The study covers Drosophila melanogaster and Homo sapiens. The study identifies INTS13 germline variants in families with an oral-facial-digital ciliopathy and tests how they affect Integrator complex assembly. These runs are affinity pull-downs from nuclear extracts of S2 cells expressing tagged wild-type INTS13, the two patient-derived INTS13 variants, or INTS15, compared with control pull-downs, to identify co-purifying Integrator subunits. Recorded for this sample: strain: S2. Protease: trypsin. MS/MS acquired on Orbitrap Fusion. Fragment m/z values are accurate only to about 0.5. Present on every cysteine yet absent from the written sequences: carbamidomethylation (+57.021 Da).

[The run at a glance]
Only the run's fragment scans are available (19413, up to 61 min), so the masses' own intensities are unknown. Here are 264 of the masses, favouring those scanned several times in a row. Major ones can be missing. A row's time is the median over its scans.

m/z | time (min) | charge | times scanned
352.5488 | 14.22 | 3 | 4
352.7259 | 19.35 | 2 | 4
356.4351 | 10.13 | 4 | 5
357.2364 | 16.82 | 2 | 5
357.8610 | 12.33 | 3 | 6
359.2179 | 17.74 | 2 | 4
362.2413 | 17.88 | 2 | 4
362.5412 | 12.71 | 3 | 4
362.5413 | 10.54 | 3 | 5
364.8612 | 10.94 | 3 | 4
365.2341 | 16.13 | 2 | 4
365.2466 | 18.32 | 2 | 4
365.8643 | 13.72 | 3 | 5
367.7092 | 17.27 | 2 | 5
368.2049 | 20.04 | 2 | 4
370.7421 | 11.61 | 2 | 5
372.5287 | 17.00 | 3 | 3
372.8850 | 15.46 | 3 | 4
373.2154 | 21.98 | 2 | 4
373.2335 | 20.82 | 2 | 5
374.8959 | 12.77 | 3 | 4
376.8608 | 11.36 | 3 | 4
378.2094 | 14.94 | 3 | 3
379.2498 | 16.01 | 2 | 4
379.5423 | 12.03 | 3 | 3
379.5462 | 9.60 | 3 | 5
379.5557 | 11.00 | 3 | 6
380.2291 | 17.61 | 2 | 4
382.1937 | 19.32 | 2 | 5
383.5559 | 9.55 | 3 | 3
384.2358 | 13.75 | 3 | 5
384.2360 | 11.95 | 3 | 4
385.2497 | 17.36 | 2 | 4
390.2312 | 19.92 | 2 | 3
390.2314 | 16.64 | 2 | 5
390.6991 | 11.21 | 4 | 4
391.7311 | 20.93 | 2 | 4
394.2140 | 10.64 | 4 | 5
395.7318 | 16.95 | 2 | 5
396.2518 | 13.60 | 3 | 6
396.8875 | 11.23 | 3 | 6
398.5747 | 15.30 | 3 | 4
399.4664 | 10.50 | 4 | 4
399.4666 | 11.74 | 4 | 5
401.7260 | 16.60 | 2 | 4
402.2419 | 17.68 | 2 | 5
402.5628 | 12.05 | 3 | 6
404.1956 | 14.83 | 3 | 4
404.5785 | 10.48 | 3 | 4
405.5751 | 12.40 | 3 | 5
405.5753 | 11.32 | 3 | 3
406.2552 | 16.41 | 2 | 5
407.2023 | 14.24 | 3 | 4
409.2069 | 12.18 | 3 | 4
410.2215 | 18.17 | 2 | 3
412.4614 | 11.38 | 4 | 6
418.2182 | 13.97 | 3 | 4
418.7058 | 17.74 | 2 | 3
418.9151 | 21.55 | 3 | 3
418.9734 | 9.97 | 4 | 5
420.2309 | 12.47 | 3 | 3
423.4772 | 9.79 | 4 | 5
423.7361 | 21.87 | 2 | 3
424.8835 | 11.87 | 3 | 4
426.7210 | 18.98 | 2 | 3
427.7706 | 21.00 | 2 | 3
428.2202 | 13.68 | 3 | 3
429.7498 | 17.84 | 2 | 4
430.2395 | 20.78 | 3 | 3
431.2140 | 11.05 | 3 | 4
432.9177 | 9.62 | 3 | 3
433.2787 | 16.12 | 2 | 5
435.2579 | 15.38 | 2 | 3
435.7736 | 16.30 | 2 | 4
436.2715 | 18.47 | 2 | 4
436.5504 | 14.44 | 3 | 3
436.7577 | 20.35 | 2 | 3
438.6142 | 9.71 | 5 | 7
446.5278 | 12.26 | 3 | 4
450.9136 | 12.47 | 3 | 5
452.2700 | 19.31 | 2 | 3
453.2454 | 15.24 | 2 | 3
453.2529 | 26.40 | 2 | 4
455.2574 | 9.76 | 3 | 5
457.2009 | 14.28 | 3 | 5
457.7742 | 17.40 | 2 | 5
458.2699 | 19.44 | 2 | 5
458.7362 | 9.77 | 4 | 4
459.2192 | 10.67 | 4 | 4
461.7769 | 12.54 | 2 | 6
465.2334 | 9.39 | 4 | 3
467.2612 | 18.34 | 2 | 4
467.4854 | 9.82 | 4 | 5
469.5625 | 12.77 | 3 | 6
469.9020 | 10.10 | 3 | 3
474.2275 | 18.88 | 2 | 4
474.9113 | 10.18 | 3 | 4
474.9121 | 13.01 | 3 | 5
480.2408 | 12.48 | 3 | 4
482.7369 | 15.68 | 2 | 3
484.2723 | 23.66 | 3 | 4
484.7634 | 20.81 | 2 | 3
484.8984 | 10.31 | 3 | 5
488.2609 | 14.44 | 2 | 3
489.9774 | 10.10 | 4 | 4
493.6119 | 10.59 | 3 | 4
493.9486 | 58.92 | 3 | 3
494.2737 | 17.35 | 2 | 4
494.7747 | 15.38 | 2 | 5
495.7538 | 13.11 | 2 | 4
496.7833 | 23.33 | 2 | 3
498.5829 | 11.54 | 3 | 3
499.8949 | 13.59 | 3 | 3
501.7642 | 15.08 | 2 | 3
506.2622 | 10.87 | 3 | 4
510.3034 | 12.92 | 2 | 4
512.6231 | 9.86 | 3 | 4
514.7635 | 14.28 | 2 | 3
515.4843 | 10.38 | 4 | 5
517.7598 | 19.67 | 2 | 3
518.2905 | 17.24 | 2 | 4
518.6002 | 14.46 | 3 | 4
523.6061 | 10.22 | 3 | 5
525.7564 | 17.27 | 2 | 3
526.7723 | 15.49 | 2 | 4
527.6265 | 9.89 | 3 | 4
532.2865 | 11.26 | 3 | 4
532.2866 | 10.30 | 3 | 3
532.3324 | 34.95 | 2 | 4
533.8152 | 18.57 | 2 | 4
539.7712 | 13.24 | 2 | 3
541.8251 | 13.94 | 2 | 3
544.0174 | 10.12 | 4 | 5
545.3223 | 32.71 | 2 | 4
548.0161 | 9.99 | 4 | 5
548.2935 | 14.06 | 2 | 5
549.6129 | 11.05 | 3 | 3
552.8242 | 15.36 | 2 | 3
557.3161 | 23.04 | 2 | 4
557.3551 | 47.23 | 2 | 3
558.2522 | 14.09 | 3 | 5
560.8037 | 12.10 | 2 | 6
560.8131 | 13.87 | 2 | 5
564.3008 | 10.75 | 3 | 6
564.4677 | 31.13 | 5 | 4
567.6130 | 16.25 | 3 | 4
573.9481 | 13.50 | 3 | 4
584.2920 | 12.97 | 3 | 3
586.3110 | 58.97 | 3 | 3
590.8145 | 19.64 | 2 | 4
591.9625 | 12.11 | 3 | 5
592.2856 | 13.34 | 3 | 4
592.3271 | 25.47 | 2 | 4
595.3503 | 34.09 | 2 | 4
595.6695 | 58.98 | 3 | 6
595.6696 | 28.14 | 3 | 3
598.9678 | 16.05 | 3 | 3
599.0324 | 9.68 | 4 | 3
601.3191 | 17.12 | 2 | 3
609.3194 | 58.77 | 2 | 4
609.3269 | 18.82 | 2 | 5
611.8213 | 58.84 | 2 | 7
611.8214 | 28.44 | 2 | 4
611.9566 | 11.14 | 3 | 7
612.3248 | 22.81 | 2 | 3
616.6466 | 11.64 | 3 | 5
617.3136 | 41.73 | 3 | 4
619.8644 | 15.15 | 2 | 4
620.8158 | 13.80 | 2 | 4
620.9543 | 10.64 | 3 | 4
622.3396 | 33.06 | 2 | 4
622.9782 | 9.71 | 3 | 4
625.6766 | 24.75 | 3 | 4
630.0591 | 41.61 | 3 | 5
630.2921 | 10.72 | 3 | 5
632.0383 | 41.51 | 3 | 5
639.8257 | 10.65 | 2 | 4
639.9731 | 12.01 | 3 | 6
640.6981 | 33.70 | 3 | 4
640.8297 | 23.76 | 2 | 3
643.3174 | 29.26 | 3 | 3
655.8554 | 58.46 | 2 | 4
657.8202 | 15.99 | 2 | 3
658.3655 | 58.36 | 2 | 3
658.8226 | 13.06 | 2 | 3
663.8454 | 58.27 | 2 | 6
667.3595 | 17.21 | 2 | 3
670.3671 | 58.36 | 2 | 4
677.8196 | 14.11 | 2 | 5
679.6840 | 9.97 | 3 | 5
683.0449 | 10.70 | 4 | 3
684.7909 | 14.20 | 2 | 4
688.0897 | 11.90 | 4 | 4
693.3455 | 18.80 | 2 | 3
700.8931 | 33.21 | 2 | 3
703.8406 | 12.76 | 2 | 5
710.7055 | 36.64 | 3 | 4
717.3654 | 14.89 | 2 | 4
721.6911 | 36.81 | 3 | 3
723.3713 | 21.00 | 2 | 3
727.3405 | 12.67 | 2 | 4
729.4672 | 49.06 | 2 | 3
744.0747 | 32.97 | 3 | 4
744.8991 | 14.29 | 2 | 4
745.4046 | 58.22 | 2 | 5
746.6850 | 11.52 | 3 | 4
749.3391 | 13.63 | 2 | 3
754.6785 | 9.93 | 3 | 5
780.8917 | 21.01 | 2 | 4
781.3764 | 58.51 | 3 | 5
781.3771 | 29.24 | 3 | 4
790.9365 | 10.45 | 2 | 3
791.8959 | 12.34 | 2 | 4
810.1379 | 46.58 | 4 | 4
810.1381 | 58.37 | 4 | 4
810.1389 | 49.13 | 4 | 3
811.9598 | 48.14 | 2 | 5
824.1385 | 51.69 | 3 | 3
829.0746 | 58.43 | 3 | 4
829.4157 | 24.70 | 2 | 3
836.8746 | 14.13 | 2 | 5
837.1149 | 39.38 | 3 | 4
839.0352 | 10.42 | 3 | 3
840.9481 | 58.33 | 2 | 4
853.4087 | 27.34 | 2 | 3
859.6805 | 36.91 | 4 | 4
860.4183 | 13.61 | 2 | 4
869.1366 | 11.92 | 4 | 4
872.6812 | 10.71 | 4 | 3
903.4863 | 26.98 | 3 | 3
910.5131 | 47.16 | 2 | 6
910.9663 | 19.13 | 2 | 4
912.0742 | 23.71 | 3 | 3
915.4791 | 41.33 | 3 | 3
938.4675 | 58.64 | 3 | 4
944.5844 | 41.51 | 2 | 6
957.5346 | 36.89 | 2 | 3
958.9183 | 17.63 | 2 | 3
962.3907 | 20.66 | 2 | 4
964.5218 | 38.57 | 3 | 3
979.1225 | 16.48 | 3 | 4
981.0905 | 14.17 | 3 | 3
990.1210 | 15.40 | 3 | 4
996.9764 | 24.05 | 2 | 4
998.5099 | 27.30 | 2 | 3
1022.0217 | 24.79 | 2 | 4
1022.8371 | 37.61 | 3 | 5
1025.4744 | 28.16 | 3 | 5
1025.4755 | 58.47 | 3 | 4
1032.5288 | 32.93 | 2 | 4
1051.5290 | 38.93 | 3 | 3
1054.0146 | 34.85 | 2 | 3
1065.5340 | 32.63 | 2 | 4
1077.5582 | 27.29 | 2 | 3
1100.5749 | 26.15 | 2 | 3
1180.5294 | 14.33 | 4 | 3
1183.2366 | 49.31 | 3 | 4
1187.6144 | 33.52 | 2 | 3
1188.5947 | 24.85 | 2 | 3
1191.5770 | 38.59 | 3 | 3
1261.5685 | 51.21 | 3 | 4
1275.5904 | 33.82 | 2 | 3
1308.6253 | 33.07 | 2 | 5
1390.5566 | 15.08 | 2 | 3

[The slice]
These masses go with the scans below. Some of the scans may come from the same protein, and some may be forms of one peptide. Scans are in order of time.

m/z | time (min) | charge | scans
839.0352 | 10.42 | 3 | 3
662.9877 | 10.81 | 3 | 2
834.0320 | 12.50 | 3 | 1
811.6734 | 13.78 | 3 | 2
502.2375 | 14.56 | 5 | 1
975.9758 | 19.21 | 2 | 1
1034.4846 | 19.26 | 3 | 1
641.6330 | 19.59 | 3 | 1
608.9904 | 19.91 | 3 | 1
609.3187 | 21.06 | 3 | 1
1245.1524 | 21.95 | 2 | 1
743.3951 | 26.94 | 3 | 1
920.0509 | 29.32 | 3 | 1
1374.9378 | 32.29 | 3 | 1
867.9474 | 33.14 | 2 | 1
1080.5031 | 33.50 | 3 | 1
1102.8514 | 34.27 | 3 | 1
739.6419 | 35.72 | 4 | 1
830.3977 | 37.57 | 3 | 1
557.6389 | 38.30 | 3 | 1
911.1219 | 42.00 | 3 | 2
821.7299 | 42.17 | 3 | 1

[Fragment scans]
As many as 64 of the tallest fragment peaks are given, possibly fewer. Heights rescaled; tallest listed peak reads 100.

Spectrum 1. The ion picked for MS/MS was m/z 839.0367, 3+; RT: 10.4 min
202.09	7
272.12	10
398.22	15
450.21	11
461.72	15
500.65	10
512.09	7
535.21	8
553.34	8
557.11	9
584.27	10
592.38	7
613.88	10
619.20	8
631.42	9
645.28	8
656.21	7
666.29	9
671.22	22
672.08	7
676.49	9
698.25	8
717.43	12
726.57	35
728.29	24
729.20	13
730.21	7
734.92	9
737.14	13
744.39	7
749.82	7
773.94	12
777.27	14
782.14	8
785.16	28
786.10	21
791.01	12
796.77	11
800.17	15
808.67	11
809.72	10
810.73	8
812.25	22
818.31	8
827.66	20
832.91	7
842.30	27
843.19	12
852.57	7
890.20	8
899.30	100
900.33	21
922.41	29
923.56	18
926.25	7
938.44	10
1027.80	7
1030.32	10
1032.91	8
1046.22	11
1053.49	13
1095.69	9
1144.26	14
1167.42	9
Peptide call: SGPRPGGGAGGAMNSTNM[+15.9949]GGGGGGGGGGGPR
Reliability: 90%
Alternatives: SGPRPGGGAGGAM[+15.9949]NSTNMGGGGGGGGGGGPR (confidence 10%)
Same sequence; the site is what is uncertain.
From: Protein no-on-transient A (nonA, Q04047)
Annotated peaks for the leading candidate: y2 (272.12) | b4 (398.22) | y13^2 (450.21) | b12^2 (461.72) | b6-NH3 (535.21) | y7 (557.11) | b14^2 (584.27) | y16^2 (631.42) | b8 (666.29) | y9 (671.22) | y9 iso1 (672.08) | b17-H2O^2 (726.57) | y10 (728.29) | y10 iso1 (729.20) | b9 (737.14) | b10-NH3 (777.27) | y11 or y29-H2O^3 (785.16) | b18^2 (808.67) | y12 (842.30) | y12 iso1 (843.19) | y13 (899.30) | y13 iso1 (900.33) | b12 (922.41) | b12 iso1 (923.56) | b26-H2O^2 (1027.80) | y14 (1046.22) | b13 (1053.49) | b14 (1167.42)

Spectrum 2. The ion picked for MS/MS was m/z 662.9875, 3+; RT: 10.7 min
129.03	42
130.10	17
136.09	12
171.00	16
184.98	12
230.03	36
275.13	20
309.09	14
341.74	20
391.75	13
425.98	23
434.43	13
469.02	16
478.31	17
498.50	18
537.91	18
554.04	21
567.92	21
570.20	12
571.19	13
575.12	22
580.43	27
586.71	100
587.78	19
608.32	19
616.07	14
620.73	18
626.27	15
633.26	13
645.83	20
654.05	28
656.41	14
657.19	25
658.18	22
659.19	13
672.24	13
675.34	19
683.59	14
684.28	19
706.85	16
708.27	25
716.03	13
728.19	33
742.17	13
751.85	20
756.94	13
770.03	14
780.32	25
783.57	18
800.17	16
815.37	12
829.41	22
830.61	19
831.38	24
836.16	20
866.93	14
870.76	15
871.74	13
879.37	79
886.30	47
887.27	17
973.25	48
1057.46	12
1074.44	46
Peptide call: GATPTGSGGNITSGTASSHAAGK
Reliability: 99%
Alternatives: nothing close
From: Uncharacterized protein, isoform I (Dmel\CG43736, M9PGK3)
Annotated peaks: b2 (129.03) | b3 (230.03) | y3 (275.13) | b4-H2O (309.09) | y12^2 (537.91) | y6 (570.20) | y20^3 (586.71) | y16^2 (708.27) | y8 (728.19) | y17^2 (751.85) | y18^2 (780.32) | b10 (800.17) | y9 (829.41) | y20^2 (879.37) | y10 (886.30) | y10 iso1 (887.27) | y11 (973.25) | y12 (1074.44)

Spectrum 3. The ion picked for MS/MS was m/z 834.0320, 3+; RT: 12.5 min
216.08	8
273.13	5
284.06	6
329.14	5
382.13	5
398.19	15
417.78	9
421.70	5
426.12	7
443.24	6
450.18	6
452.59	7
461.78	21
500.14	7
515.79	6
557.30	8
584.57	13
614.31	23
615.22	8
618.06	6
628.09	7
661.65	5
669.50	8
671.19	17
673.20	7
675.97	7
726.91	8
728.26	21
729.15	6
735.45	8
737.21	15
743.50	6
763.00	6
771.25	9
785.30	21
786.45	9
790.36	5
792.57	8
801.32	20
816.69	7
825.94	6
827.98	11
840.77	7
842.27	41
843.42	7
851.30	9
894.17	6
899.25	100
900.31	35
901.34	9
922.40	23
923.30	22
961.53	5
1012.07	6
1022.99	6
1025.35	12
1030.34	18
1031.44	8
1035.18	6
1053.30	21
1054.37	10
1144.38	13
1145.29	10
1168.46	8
Relative to scan 1, the neutral mass is about 15.01 Da lighter. The peaks in common include that scan's b13, b14^2, y7, y9, y10, y12, y13 and y13^2. Moved by the same mass, divided by the ion's charge: scan 1's b18^2 to 801.32.
Peptide call: SGPRPGGGAGGAMN[+0.9840]STNMGGGGGGGGGGGPR
Reliability: 85%
Alternatives: SGPRPGGGAGGAMNSTN[+0.9840]MGGGGGGGGGGGPR (confidence 5%)
Same sequence; the site is what is uncertain.
From: Protein no-on-transient A (nonA, Q04047)
Annotated peaks for the leading candidate: y3 (329.14) | b4 (398.19) | y12^2 (421.70) | y5 (443.24) | y13^2 (450.18) | b12^2 (461.78) | y6 (500.14) | y14^2 (515.79) | y7 (557.30) | b14^2 (584.57) | y8 or y16-H2O^2 (614.31) | b15^2 (628.09) | y9 (671.19) | b17-H2O^2 (726.91) | y10 (728.26) | y10 iso1 (729.15) | b9 (737.21) | y11 (785.30) | y11 iso1 (786.45) | b18^2 (801.32) | precursor-H2O^3 (827.98) | y12 (842.27) | y12 iso1 (843.42) | b11 (851.30) | y13 (899.25) | y13 iso1 (900.31) | b12 (922.40) | a13 (1025.35) | y14 (1030.34) | y14 iso1 (1031.44) | b13 (1053.30) | b13 iso1 (1054.37) | y15 (1144.38) | y15 iso1 (1145.29) | b14 (1168.46)

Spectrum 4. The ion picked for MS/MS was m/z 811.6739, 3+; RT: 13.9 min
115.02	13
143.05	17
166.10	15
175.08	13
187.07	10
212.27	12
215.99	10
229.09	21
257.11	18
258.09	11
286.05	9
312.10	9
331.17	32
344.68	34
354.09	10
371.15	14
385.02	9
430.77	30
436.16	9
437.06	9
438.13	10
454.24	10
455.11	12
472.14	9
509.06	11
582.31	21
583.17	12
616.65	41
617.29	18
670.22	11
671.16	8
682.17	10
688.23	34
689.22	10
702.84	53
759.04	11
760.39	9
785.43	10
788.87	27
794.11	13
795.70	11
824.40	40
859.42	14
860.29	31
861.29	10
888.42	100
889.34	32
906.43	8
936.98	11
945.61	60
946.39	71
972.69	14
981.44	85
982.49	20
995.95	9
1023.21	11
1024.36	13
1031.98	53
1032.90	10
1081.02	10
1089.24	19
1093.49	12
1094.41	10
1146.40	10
Peptide call: unknown

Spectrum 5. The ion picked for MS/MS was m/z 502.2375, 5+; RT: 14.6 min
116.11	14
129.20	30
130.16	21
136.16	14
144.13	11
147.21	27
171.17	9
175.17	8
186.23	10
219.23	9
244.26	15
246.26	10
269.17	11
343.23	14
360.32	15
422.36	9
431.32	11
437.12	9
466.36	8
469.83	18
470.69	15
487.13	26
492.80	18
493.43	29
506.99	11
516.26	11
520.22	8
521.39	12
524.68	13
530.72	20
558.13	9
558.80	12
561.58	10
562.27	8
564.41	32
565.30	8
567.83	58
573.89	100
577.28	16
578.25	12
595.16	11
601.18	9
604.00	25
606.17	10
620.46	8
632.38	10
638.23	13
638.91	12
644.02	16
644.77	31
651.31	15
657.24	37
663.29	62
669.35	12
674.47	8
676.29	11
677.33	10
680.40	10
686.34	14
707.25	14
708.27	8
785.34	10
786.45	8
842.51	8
Peptide call: HFSKYGLGDSDEEDELPTDPKK
Reliability: 90%
Alternatives: nothing close
From: Nuclear pore complex protein Nup98-Nup96 (Nup98-96, Q9VCH5)
Annotated peaks: Y immonium (136.16) | y1 (147.21) | y4 (487.13) | b5 (663.29)

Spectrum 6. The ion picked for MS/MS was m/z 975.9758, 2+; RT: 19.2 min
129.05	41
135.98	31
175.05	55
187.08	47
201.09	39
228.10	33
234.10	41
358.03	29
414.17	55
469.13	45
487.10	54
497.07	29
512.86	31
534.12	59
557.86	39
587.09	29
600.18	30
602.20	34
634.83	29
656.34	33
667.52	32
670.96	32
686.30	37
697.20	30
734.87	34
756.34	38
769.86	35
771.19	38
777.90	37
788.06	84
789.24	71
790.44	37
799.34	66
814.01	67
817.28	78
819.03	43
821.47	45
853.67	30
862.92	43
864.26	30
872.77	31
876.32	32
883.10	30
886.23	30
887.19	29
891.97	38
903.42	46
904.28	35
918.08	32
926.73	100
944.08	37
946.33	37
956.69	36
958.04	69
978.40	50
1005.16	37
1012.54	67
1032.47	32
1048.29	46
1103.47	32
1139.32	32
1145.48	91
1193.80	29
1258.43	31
Peptide call: SVSCASTILENPSAQATSK
Reliability: 90%
Alternatives: nothing close
From: Bip2 protein (Taf3, Q9XZU7)
Annotated peaks: y1-H2O (129.05) | b2 (187.08) | y2 (234.10) | b5-H2O (487.10) | y5 (534.12) | y6-H2O (587.09) | y17^2 (883.10) | y9-NH3 (886.23) | y9 (903.42) | y10 (1032.47) | b10 (1048.29) | y11 (1145.48) | y12 (1258.43)

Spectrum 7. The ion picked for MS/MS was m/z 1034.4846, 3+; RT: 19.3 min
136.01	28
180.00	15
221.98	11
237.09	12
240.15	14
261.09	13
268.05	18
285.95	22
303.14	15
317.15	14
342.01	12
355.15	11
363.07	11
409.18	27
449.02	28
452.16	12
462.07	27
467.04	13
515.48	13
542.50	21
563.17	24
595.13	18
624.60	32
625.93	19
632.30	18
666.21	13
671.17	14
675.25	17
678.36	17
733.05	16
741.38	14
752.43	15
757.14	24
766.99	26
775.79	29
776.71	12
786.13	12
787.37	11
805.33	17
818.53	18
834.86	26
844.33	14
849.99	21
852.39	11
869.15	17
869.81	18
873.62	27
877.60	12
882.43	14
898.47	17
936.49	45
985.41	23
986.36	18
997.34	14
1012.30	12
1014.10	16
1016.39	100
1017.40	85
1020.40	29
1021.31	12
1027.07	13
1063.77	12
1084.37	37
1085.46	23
Peptide call: none found

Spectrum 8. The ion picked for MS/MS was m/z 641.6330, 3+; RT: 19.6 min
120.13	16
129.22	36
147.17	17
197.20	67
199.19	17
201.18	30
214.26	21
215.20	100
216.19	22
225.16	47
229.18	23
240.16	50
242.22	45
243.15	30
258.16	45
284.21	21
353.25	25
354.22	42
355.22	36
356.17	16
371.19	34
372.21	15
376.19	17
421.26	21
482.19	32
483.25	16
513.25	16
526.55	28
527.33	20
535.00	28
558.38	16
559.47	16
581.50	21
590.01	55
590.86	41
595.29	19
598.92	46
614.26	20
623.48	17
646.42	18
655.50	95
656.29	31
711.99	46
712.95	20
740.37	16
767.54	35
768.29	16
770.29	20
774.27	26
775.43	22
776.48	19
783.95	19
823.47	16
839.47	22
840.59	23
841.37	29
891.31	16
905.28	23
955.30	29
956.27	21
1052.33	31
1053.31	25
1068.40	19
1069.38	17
Peptide call: VEQSGLGTVFMCTHGGSR
Reliability: 99%
Alternatives: nothing close
From: E3 ubiquitin-protein ligase Hakai (Hakai, M9PBE2)
Annotated peaks: F immonium (120.13) | a2 (201.18) | b2 (229.18) | y4 (376.19) | y5 (513.25) | y6 or b6 (614.26) | b12-H2O^2 or y12-H2O^2 (646.42) | y12^2 or b12^2 (655.50) | y13^2 (711.99) | y14^2 (740.37) | y7 (774.27) | y15^2 (783.95) | y8 (905.28) | y9 (1052.33) | y9 iso1 (1053.31)

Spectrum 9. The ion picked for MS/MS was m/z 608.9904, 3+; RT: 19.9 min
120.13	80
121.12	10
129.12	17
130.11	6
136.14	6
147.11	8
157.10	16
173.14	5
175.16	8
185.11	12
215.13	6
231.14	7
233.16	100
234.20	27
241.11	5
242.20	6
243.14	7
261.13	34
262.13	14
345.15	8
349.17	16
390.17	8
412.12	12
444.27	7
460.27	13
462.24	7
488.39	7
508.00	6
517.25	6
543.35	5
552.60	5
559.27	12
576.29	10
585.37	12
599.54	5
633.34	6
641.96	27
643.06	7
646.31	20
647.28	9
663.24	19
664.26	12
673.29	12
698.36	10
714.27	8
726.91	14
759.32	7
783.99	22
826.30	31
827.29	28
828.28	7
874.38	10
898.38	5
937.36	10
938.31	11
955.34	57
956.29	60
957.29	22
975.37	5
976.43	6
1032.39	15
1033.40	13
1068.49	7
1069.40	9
Peptide call: EENGLIRDPQNVTALR
Reliability: 99%
Alternatives: nothing close
From: Protein phosphatase PP2A 55 kDa regulatory subunit (tws, P36872)
Annotated peaks: y1-H2O (157.10) | y1 (175.16) | a2 (231.14) | b2-H2O (241.11) | a3 (345.15) | b4-H2O (412.12) | y4 (460.27) | b5 (543.35) | y5 (559.27) | y10^2 (585.37) | y11^2 (641.96) | y6 (673.29) | y12^2 (698.36) | y13^2 (726.91) | y14^2 (783.99) | b15^2 (826.30) | y8 (898.38)

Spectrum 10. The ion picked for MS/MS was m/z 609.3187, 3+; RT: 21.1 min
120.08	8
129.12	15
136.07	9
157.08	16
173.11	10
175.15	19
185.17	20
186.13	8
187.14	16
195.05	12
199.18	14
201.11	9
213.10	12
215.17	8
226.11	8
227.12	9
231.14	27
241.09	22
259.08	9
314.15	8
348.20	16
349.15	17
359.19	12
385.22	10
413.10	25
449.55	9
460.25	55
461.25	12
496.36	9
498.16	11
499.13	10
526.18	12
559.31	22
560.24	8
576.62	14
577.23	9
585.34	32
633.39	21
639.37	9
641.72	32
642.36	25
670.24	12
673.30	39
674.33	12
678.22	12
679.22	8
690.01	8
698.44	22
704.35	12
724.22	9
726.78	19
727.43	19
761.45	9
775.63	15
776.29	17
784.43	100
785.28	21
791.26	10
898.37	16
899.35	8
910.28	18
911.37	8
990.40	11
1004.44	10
Against scan 9, the neutral mass is about 0.98 Da heavier. Shared peaks include that scan's y5, y6, y8, y10^2, y11^2, y12^2, y13^2 and y14^2.
Peptide call: EEN[+0.9840]GLIRDPQNVTALR
Reliability: 90%
Alternatives: nothing close
From: Protein phosphatase PP2A 55 kDa regulatory subunit (tws, P36872)
Annotated peaks: y1-H2O (157.08) | y1 (175.15) | a2 or y4^2 (231.14) | b2-H2O (241.09) | b2 (259.08) | y3 (359.19) | b4-H2O (413.10) | y4 (460.25) | y4 iso1 (461.25) | b5-H2O (526.18) | y5 (559.31) | y5 iso1 (560.24) | b10^2 (577.23) | y10^2 (585.34) | y11^2 (641.72) | y6 (673.30) | y6 iso1 (674.33) | y12^2 (698.44) | y13^2 (726.78) | y14^2 (784.43) | y8 (898.37) | y8 iso1 (899.35)

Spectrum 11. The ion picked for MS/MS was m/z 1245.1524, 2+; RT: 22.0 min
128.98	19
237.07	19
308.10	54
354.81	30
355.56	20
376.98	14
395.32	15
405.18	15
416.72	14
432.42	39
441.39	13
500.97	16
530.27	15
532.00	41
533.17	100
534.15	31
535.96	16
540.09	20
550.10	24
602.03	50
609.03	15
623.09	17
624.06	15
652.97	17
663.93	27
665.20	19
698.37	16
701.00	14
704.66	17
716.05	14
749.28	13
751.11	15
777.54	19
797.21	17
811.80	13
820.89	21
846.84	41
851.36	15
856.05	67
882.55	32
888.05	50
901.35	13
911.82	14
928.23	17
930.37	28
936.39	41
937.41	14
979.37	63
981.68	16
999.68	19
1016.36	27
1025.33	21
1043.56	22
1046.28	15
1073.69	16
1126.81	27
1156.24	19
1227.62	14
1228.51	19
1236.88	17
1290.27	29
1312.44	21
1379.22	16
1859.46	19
Peptide call: HVAPQPPPLQPQPQLSAMAEQPK
Reliability: 90%
Alternatives: nothing close
From: E3 ubiquitin-protein ligase Hakai (Hakai, M9PBE2)
Annotated peaks: y1-H2O (128.98) | b2 (237.07) | b3 (308.10) | b4 (405.18) | y4 (500.97) | b5 (533.17) | b5 iso1 (534.15) | y17^2 (930.37) | y18^2 (979.37) | precursor-NH3^2 (1236.88)

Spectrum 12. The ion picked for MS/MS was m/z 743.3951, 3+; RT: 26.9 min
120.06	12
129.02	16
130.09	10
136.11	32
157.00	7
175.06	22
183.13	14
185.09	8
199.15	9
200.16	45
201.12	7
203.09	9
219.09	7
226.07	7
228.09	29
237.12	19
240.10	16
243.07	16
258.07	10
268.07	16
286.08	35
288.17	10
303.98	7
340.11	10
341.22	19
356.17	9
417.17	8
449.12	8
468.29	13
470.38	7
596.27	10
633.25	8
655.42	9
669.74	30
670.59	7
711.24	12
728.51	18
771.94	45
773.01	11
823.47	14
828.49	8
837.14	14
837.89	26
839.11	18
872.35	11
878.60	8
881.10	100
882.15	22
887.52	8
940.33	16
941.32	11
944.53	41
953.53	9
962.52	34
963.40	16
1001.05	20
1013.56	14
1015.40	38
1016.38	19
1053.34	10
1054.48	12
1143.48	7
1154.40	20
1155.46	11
Peptide call: NLINQYPIEKPWVTDEIR
Reliability: 99%
Alternatives: nothing close
From: DNA-binding protein K10 (fs(1)K10, P13468)
Annotated peaks: Y immonium (136.11) | y1-H2O (157.00) | y1 (175.06) | a2 (200.16) | b2 (228.09) | y2 (288.17) | b3 (341.22) | y3 (417.17) | y5 (633.25) | y13^2 (823.47) | y14-H2O^2 (878.60) | y14^2 (887.52) | y15^2 (944.53) | y16^2 (1001.05) | y8 (1015.40) | y8 iso1 (1016.38) | y9 (1143.48)

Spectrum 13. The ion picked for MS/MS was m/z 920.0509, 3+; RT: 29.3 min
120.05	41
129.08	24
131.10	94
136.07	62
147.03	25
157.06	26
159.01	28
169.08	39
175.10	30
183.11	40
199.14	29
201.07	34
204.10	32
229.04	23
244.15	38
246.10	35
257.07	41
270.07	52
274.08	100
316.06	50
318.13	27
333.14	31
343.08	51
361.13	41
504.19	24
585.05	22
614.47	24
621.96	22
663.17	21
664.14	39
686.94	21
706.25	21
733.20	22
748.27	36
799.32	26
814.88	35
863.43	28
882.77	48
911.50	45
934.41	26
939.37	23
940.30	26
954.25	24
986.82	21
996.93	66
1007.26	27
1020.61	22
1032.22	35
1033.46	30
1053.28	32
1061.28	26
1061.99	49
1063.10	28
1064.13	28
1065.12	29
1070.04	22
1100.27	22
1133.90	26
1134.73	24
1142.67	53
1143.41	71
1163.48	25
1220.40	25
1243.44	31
Peptide call: LCSLYENDCIFDKFECCWNGK
Reliability: 99%
Alternatives: nothing close
From: Protein phosphatase PP2A 55 kDa regulatory subunit (tws, P36872)
Annotated peaks: F immonium (120.05) | y1-H2O (129.08) | Y immonium (136.07) | y1 (147.03) | W immonium (159.01) | y2 (204.10) | a2 (246.10) | b2 (274.08) | y3 (318.13) | a3 (333.14) | b3-H2O (343.08) | b3 (361.13) | y4 (504.19) | y5 (664.14) | b6-H2O (748.27) | b7-NH3 (863.43) | y13^2 or y20^3 (882.77) | y14^2 (940.30) | y15^2 (996.93) | y16^2 (1061.28) | y8 (1100.27) | y17-H2O^2 (1133.90) | y17^2 (1143.41) | y19^2 (1243.44)

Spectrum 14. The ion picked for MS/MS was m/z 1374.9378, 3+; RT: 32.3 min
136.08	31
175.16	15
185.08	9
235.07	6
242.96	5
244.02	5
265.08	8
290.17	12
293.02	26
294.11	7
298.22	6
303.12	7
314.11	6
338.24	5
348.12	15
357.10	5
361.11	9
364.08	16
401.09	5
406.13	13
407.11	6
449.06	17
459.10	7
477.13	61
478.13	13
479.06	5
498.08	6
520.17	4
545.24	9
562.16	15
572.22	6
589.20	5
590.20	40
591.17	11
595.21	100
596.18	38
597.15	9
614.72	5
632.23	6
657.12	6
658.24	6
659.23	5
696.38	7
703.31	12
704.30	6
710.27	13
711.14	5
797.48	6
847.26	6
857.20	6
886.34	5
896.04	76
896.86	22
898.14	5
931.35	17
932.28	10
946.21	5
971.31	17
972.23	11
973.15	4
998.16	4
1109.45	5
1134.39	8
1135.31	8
Peptide call: LAYEIIDQYFTDEGEQTNMAPTSDGAQYNFDPHADR
Reliability: 99%
Alternatives: nothing close
From: Importin subunit alpha (Kap-alpha3, Q9V455)
Annotated peaks: Y immonium (136.08) | y1 (175.16) | b2 (185.08) | y2 (290.17) | y5^2 (298.22) | b3 (348.12) | y3 (361.11) | b4-H2O (459.10) | b4 (477.13) | b4 iso1 (478.13) | y4 (498.08) | a5 (562.16) | b5-H2O (572.22) | b5 (590.20) | b5 iso1 (591.17) | y5 (595.21) | y5 iso1 (596.18) | b6 (703.31) | b6 iso1 (704.30) | y6 (710.27) | y6 iso1 (711.14) | y15^2 (847.26) | y7 (857.20) | y16^2 (896.04) | y17^2 (931.35) | y8 (971.31) | y8 iso1 (972.23) | b9 (1109.45) | y9 (1134.39)

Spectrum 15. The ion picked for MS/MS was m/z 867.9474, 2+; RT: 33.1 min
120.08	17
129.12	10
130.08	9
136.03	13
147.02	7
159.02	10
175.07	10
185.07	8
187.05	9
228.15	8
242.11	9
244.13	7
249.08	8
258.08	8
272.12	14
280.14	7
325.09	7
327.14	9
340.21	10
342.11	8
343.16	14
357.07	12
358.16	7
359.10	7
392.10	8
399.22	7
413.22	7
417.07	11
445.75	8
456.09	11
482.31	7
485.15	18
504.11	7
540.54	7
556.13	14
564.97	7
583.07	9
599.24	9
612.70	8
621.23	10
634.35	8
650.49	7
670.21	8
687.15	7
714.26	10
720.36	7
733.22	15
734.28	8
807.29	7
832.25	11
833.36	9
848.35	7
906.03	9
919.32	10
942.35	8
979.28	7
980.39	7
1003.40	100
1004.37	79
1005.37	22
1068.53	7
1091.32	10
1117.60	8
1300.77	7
Peptide call: EFTGPSLPVSMVFAPR
Reliability: 99%
Alternatives: nothing close
From: Nuclear pore complex protein Nup98-Nup96 (Nup98-96, Q9VCH5)
Annotated peaks: F immonium (120.08) | y1 (175.07) | a2 (249.08) | y2 (272.12) | y3-H2O (325.09) | y3 (343.16) | b4-H2O (417.07) | a5 (504.11) | b7-H2O (714.26) | y6 (720.36) | y7 (807.29) | y9 (1003.40) | y9 iso1 (1004.37) | y12 (1300.77)

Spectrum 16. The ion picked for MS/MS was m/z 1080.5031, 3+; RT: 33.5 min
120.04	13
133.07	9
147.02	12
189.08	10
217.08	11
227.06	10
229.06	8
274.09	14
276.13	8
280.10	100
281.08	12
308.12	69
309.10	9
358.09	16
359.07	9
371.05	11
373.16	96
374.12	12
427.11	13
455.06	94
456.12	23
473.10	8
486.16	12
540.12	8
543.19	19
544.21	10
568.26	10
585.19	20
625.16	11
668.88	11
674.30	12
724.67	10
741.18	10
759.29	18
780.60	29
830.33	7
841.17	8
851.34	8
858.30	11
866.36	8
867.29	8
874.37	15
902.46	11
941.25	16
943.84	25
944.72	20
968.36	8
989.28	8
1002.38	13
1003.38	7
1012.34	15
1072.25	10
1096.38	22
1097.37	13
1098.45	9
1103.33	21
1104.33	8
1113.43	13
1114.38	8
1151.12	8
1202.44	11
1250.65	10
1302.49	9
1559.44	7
Peptide call: CFFLTASLRPCLVDPMEVNDDTDGLPEK
Reliability: 99%
Alternatives: nothing close
From: Protein no-on-transient A (nonA, Q04047)
Annotated peaks: F immonium (120.04) | y1 (147.02) | y2 (276.13) | a2 (280.10) | b2 (308.12) | y3 (373.16) | y3 iso1 (374.12) | a3 (427.11) | b3 (455.06) | b3 iso1 (456.12) | y4 (486.16) | a4 (540.12) | y5 (543.19) | b4 (568.26) | y7-H2O (741.18) | y7 (759.29) | y14^2 (780.60) | b14^2 (841.17) | y8 (874.37) | y17^2 (943.84) | y9 (989.28) | y19^2 (1072.25) | b9 (1096.38) | b9 iso1 (1097.37) | y10 (1103.33) | y10 iso1 (1104.33) | y11 (1202.44) | y22^2 (1250.65) | y14 (1559.44)

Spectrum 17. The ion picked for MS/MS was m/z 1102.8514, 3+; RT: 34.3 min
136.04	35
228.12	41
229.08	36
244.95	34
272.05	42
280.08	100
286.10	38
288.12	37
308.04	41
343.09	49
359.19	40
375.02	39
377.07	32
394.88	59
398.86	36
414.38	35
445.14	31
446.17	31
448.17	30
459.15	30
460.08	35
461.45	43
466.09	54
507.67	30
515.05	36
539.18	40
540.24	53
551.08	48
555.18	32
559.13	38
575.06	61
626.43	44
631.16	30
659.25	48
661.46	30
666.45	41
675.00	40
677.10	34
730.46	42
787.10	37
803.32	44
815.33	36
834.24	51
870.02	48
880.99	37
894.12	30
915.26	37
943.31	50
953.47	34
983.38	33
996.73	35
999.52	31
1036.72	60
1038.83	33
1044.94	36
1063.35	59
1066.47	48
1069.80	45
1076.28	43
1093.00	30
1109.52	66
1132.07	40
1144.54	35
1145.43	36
Peptide call: not identified

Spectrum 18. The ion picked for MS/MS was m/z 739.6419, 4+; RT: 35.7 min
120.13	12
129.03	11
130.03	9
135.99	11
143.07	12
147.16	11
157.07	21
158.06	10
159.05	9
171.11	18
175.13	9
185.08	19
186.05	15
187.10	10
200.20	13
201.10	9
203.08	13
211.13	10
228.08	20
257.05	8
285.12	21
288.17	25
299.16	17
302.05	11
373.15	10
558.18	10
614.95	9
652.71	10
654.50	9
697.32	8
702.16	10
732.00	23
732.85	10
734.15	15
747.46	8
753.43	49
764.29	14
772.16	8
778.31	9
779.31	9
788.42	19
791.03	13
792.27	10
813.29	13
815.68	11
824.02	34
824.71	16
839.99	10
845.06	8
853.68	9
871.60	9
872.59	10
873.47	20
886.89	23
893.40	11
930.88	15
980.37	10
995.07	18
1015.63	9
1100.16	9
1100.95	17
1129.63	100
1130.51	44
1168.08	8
Peptide call: AINPLLDDDDQVALSFIFDKLHSQIK
Reliability: 99%
Alternatives: nothing close
From: Transcription initiation factor TFIID subunit 1 (Taf1, P51123)
Annotated peaks: F immonium (120.13) | y1-H2O (129.03) | y1 (147.16) | a2 (157.07) | b2 (185.08) | b3 (299.16) | y10^2 (614.95) | y12^2 (732.00) | b14^2 (747.46) | y13^2 (788.42) | b15^2 (791.03) | y14^2 (824.02) | y7 (853.68) | y15^2 (873.47) | y20^2 (1168.08)

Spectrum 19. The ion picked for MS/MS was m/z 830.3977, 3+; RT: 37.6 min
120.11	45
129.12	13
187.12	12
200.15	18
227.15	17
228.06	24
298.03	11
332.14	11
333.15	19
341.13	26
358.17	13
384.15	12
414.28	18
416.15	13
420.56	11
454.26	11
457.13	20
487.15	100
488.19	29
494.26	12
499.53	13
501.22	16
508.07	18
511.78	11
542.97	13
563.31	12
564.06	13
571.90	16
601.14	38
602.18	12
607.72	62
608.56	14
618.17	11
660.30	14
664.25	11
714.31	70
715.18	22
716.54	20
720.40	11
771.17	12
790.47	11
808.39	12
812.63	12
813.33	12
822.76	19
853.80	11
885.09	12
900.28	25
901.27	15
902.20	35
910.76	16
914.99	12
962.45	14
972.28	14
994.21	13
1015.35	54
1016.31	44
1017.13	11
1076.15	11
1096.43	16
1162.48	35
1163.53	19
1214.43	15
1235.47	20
Peptide call: VNQDTDDNLQALFDSVLNPGDAK
Reliability: 99%
Alternatives: nothing close
From: Transcriptional coactivator yorkie (yki, Q45VV3)
Annotated peaks: F immonium (120.11) | y3 (333.15) | b4 (457.13) | y5 (487.15) | y5 iso1 (488.19) | y6 (601.14) | y6 iso1 (602.18) | b11^2 (607.72) | b12^2 (664.25) | y7 (714.31) | y7 iso1 (715.18) | b7-NH3 (771.17) | y8 (813.33) | b8 (902.20) | b9 or y10 (1015.35) | y11 (1162.48) | y11 iso1 (1163.53) | b11 (1214.43)

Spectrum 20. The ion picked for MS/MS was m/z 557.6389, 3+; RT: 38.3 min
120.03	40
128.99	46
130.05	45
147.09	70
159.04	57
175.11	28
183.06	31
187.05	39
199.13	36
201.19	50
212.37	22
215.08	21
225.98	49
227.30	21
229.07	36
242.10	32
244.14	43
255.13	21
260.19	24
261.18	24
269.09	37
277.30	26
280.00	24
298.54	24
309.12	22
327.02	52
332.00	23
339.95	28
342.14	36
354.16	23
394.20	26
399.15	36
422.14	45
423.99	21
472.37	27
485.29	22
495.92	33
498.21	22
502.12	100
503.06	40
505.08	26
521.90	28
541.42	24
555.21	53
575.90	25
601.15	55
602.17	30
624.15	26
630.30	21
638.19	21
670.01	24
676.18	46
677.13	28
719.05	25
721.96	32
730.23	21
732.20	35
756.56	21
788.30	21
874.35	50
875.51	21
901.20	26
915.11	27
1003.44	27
Peptide call: IDPQTLESWVEILK
Reliability: 99%
Alternatives: nothing close
From: UDP-N-acetylglucosamine--peptide N-acetylglucosaminyltransferase 110 kDa subunit (sxc, Q7KJA9)
Annotated peaks: y1-H2O (128.99) | y1 (147.09) | W immonium (159.04) | a2 (201.19) | b2 (229.07) | y2-H2O (242.10) | y2 (260.19) | y6^2 (394.20) | b7^2 (399.15) | y4-NH3 (485.29) | y4 or y8^2 (502.12) | b5 (555.21) | y5 (601.15) | y12^2 (721.96) | y7 (874.35) | y7 iso1 (875.51) | y8 (1003.44)

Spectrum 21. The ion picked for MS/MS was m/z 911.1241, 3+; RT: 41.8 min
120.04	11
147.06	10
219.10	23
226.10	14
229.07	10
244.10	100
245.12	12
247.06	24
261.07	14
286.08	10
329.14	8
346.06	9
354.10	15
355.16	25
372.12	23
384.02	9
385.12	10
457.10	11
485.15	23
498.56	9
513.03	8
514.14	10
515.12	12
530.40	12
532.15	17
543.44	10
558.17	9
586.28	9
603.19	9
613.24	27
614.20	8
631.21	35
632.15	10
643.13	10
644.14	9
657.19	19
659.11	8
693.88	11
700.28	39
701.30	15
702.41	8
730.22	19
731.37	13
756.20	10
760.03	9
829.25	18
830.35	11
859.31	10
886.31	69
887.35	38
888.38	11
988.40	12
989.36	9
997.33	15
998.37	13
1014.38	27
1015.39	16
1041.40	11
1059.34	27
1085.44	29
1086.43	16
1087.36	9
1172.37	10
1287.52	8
Peptide call: VFVGEVVEEALDVMEAQGESGALQPK
Reliability: 99%
Alternatives: nothing close
From: Transcription initiation factor TFIID subunit 11 (Taf11, P49906)
Annotated peaks: F immonium (120.04) | y1 (147.06) | a2 (219.10) | b2-H2O (229.07) | y2 (244.10) | b2 (247.06) | b3 (346.06) | y3-H2O (354.10) | y3 (372.12) | b4-H2O (385.12) | y4 (485.15) | b5-H2O (514.14) | b5 (532.15) | a6 (603.19) | y6 (613.24) | y6 iso1 (614.20) | b6 (631.21) | b6 iso1 (632.15) | b13^2 (693.88) | y7 (700.28) | y7 iso1 (701.30) | b7 (730.22) | y8 (829.25) | y8 iso1 (830.35) | b8 or b16^2 (859.31) | y9 (886.31) | y9 iso1 (887.35) | b9 (988.40) | b9 iso1 (989.36) | y10-NH3 (997.33) | y10 (1014.38) | y10 iso1 (1015.39) | b10-H2O (1041.40) | b10 (1059.34) | y11 (1085.44) | y11 iso1 (1086.43) | b12 (1287.52)

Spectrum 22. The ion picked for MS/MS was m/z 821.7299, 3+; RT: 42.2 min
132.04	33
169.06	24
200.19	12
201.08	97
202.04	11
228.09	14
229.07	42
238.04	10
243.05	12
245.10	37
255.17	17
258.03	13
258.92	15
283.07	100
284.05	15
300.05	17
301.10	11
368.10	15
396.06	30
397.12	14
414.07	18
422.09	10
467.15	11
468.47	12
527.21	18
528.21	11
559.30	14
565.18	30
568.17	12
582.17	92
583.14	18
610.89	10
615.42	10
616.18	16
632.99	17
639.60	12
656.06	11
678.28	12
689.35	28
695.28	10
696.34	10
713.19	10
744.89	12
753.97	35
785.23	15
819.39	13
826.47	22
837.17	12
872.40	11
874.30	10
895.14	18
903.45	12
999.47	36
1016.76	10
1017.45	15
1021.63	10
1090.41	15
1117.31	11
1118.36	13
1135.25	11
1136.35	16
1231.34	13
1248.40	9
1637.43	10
Peptide call: DIEQFYHTTIEEMPANIADLI
Reliability: 99%
Alternatives: nothing close
From: Eukaryotic initiation factor 4A (eIF4A, Q02748)
Annotated peaks: y1 (132.04) | a2 (201.08) | b2 (229.07) | y2 (245.10) | b7^2 (467.15) | b9^2 (568.17) | b11^2 (689.35) | b12-H2O^2 (744.89) | b12^2 (753.97) | b13^2 (819.39) | y8 (826.47) | b15^2 (903.45) | b17^2 or b8-NH3 (1017.45) | y19^2 or b9-NH3 (1118.36) | b10 (1248.40)

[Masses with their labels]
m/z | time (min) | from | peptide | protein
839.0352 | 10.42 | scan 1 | SGPRPGGGAGGAMNSTNM[+15.9949]GGGGGGGGGGGPR (site uncertain) | nonA
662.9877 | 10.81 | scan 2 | GATPTGSGGNITSGTASSHAAGK | Uncharacterized protein, isoform I (M9PGK3)
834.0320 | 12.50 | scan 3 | SGPRPGGGAGGAMN[+0.9840]STNMGGGGGGGGGGGPR (site uncertain) | nonA
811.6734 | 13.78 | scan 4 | not assigned | -
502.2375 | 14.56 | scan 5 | HFSKYGLGDSDEEDELPTDPKK | Nup98-96
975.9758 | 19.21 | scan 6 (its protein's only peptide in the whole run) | SVSCASTILENPSAQATSK | Taf3 (rests on one peptide)
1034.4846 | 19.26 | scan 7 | not assigned | -
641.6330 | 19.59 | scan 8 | VEQSGLGTVFMCTHGGSR | Hakai
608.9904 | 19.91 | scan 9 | EENGLIRDPQNVTALR | tws
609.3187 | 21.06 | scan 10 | EEN[+0.9840]GLIRDPQNVTALR | tws
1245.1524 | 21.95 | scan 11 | HVAPQPPPLQPQPQLSAMAEQPK | Hakai
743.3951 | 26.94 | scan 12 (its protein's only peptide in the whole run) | NLINQYPIEKPWVTDEIR | fs(1)K10 (rests on one peptide)
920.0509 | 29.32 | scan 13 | LCSLYENDCIFDKFECCWNGK | tws
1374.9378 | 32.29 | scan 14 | LAYEIIDQYFTDEGEQTNMAPTSDGAQYNFDPHADR | Kap-alpha3
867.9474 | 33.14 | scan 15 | EFTGPSLPVSMVFAPR | Nup98-96
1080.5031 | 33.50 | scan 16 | CFFLTASLRPCLVDPMEVNDDTDGLPEK | nonA
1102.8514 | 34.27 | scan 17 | not assigned | -
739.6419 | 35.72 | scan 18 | AINPLLDDDDQVALSFIFDKLHSQIK | Taf1
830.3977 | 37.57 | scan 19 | VNQDTDDNLQALFDSVLNPGDAK | yki
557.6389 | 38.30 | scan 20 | IDPQTLESWVEILK | sxc
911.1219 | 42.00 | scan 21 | VFVGEVVEEALDVMEAQGESGALQPK | Taf11
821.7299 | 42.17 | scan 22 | DIEQFYHTTIEEMPANIADLI | eIF4A

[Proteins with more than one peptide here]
- Scans 1, 3 and 16: 2 peptides of Protein no-on-transient A (nonA, Q04047). These scans cover residues 236-266 and 440-467 of its 700 residues.
- Scans 5 and 15: 2 peptides of Nuclear pore complex protein Nup98-Nup96 (Nup98-96, Q9VCH5). These scans cover residues 1027-1048 and 1326-1341 of its 1960 residues.
- Scans 8 and 11: 2 peptides of E3 ubiquitin-protein ligase Hakai (Hakai, M9PBE2). These scans cover residues 223-240 and 264-286 of its 473 residues.
- Scans 9, 10 and 13: 2 peptides of Protein phosphatase PP2A 55 kDa regulatory subunit (tws, P36872). These scans cover residues 191-206 and 386-406 of its 499 residues.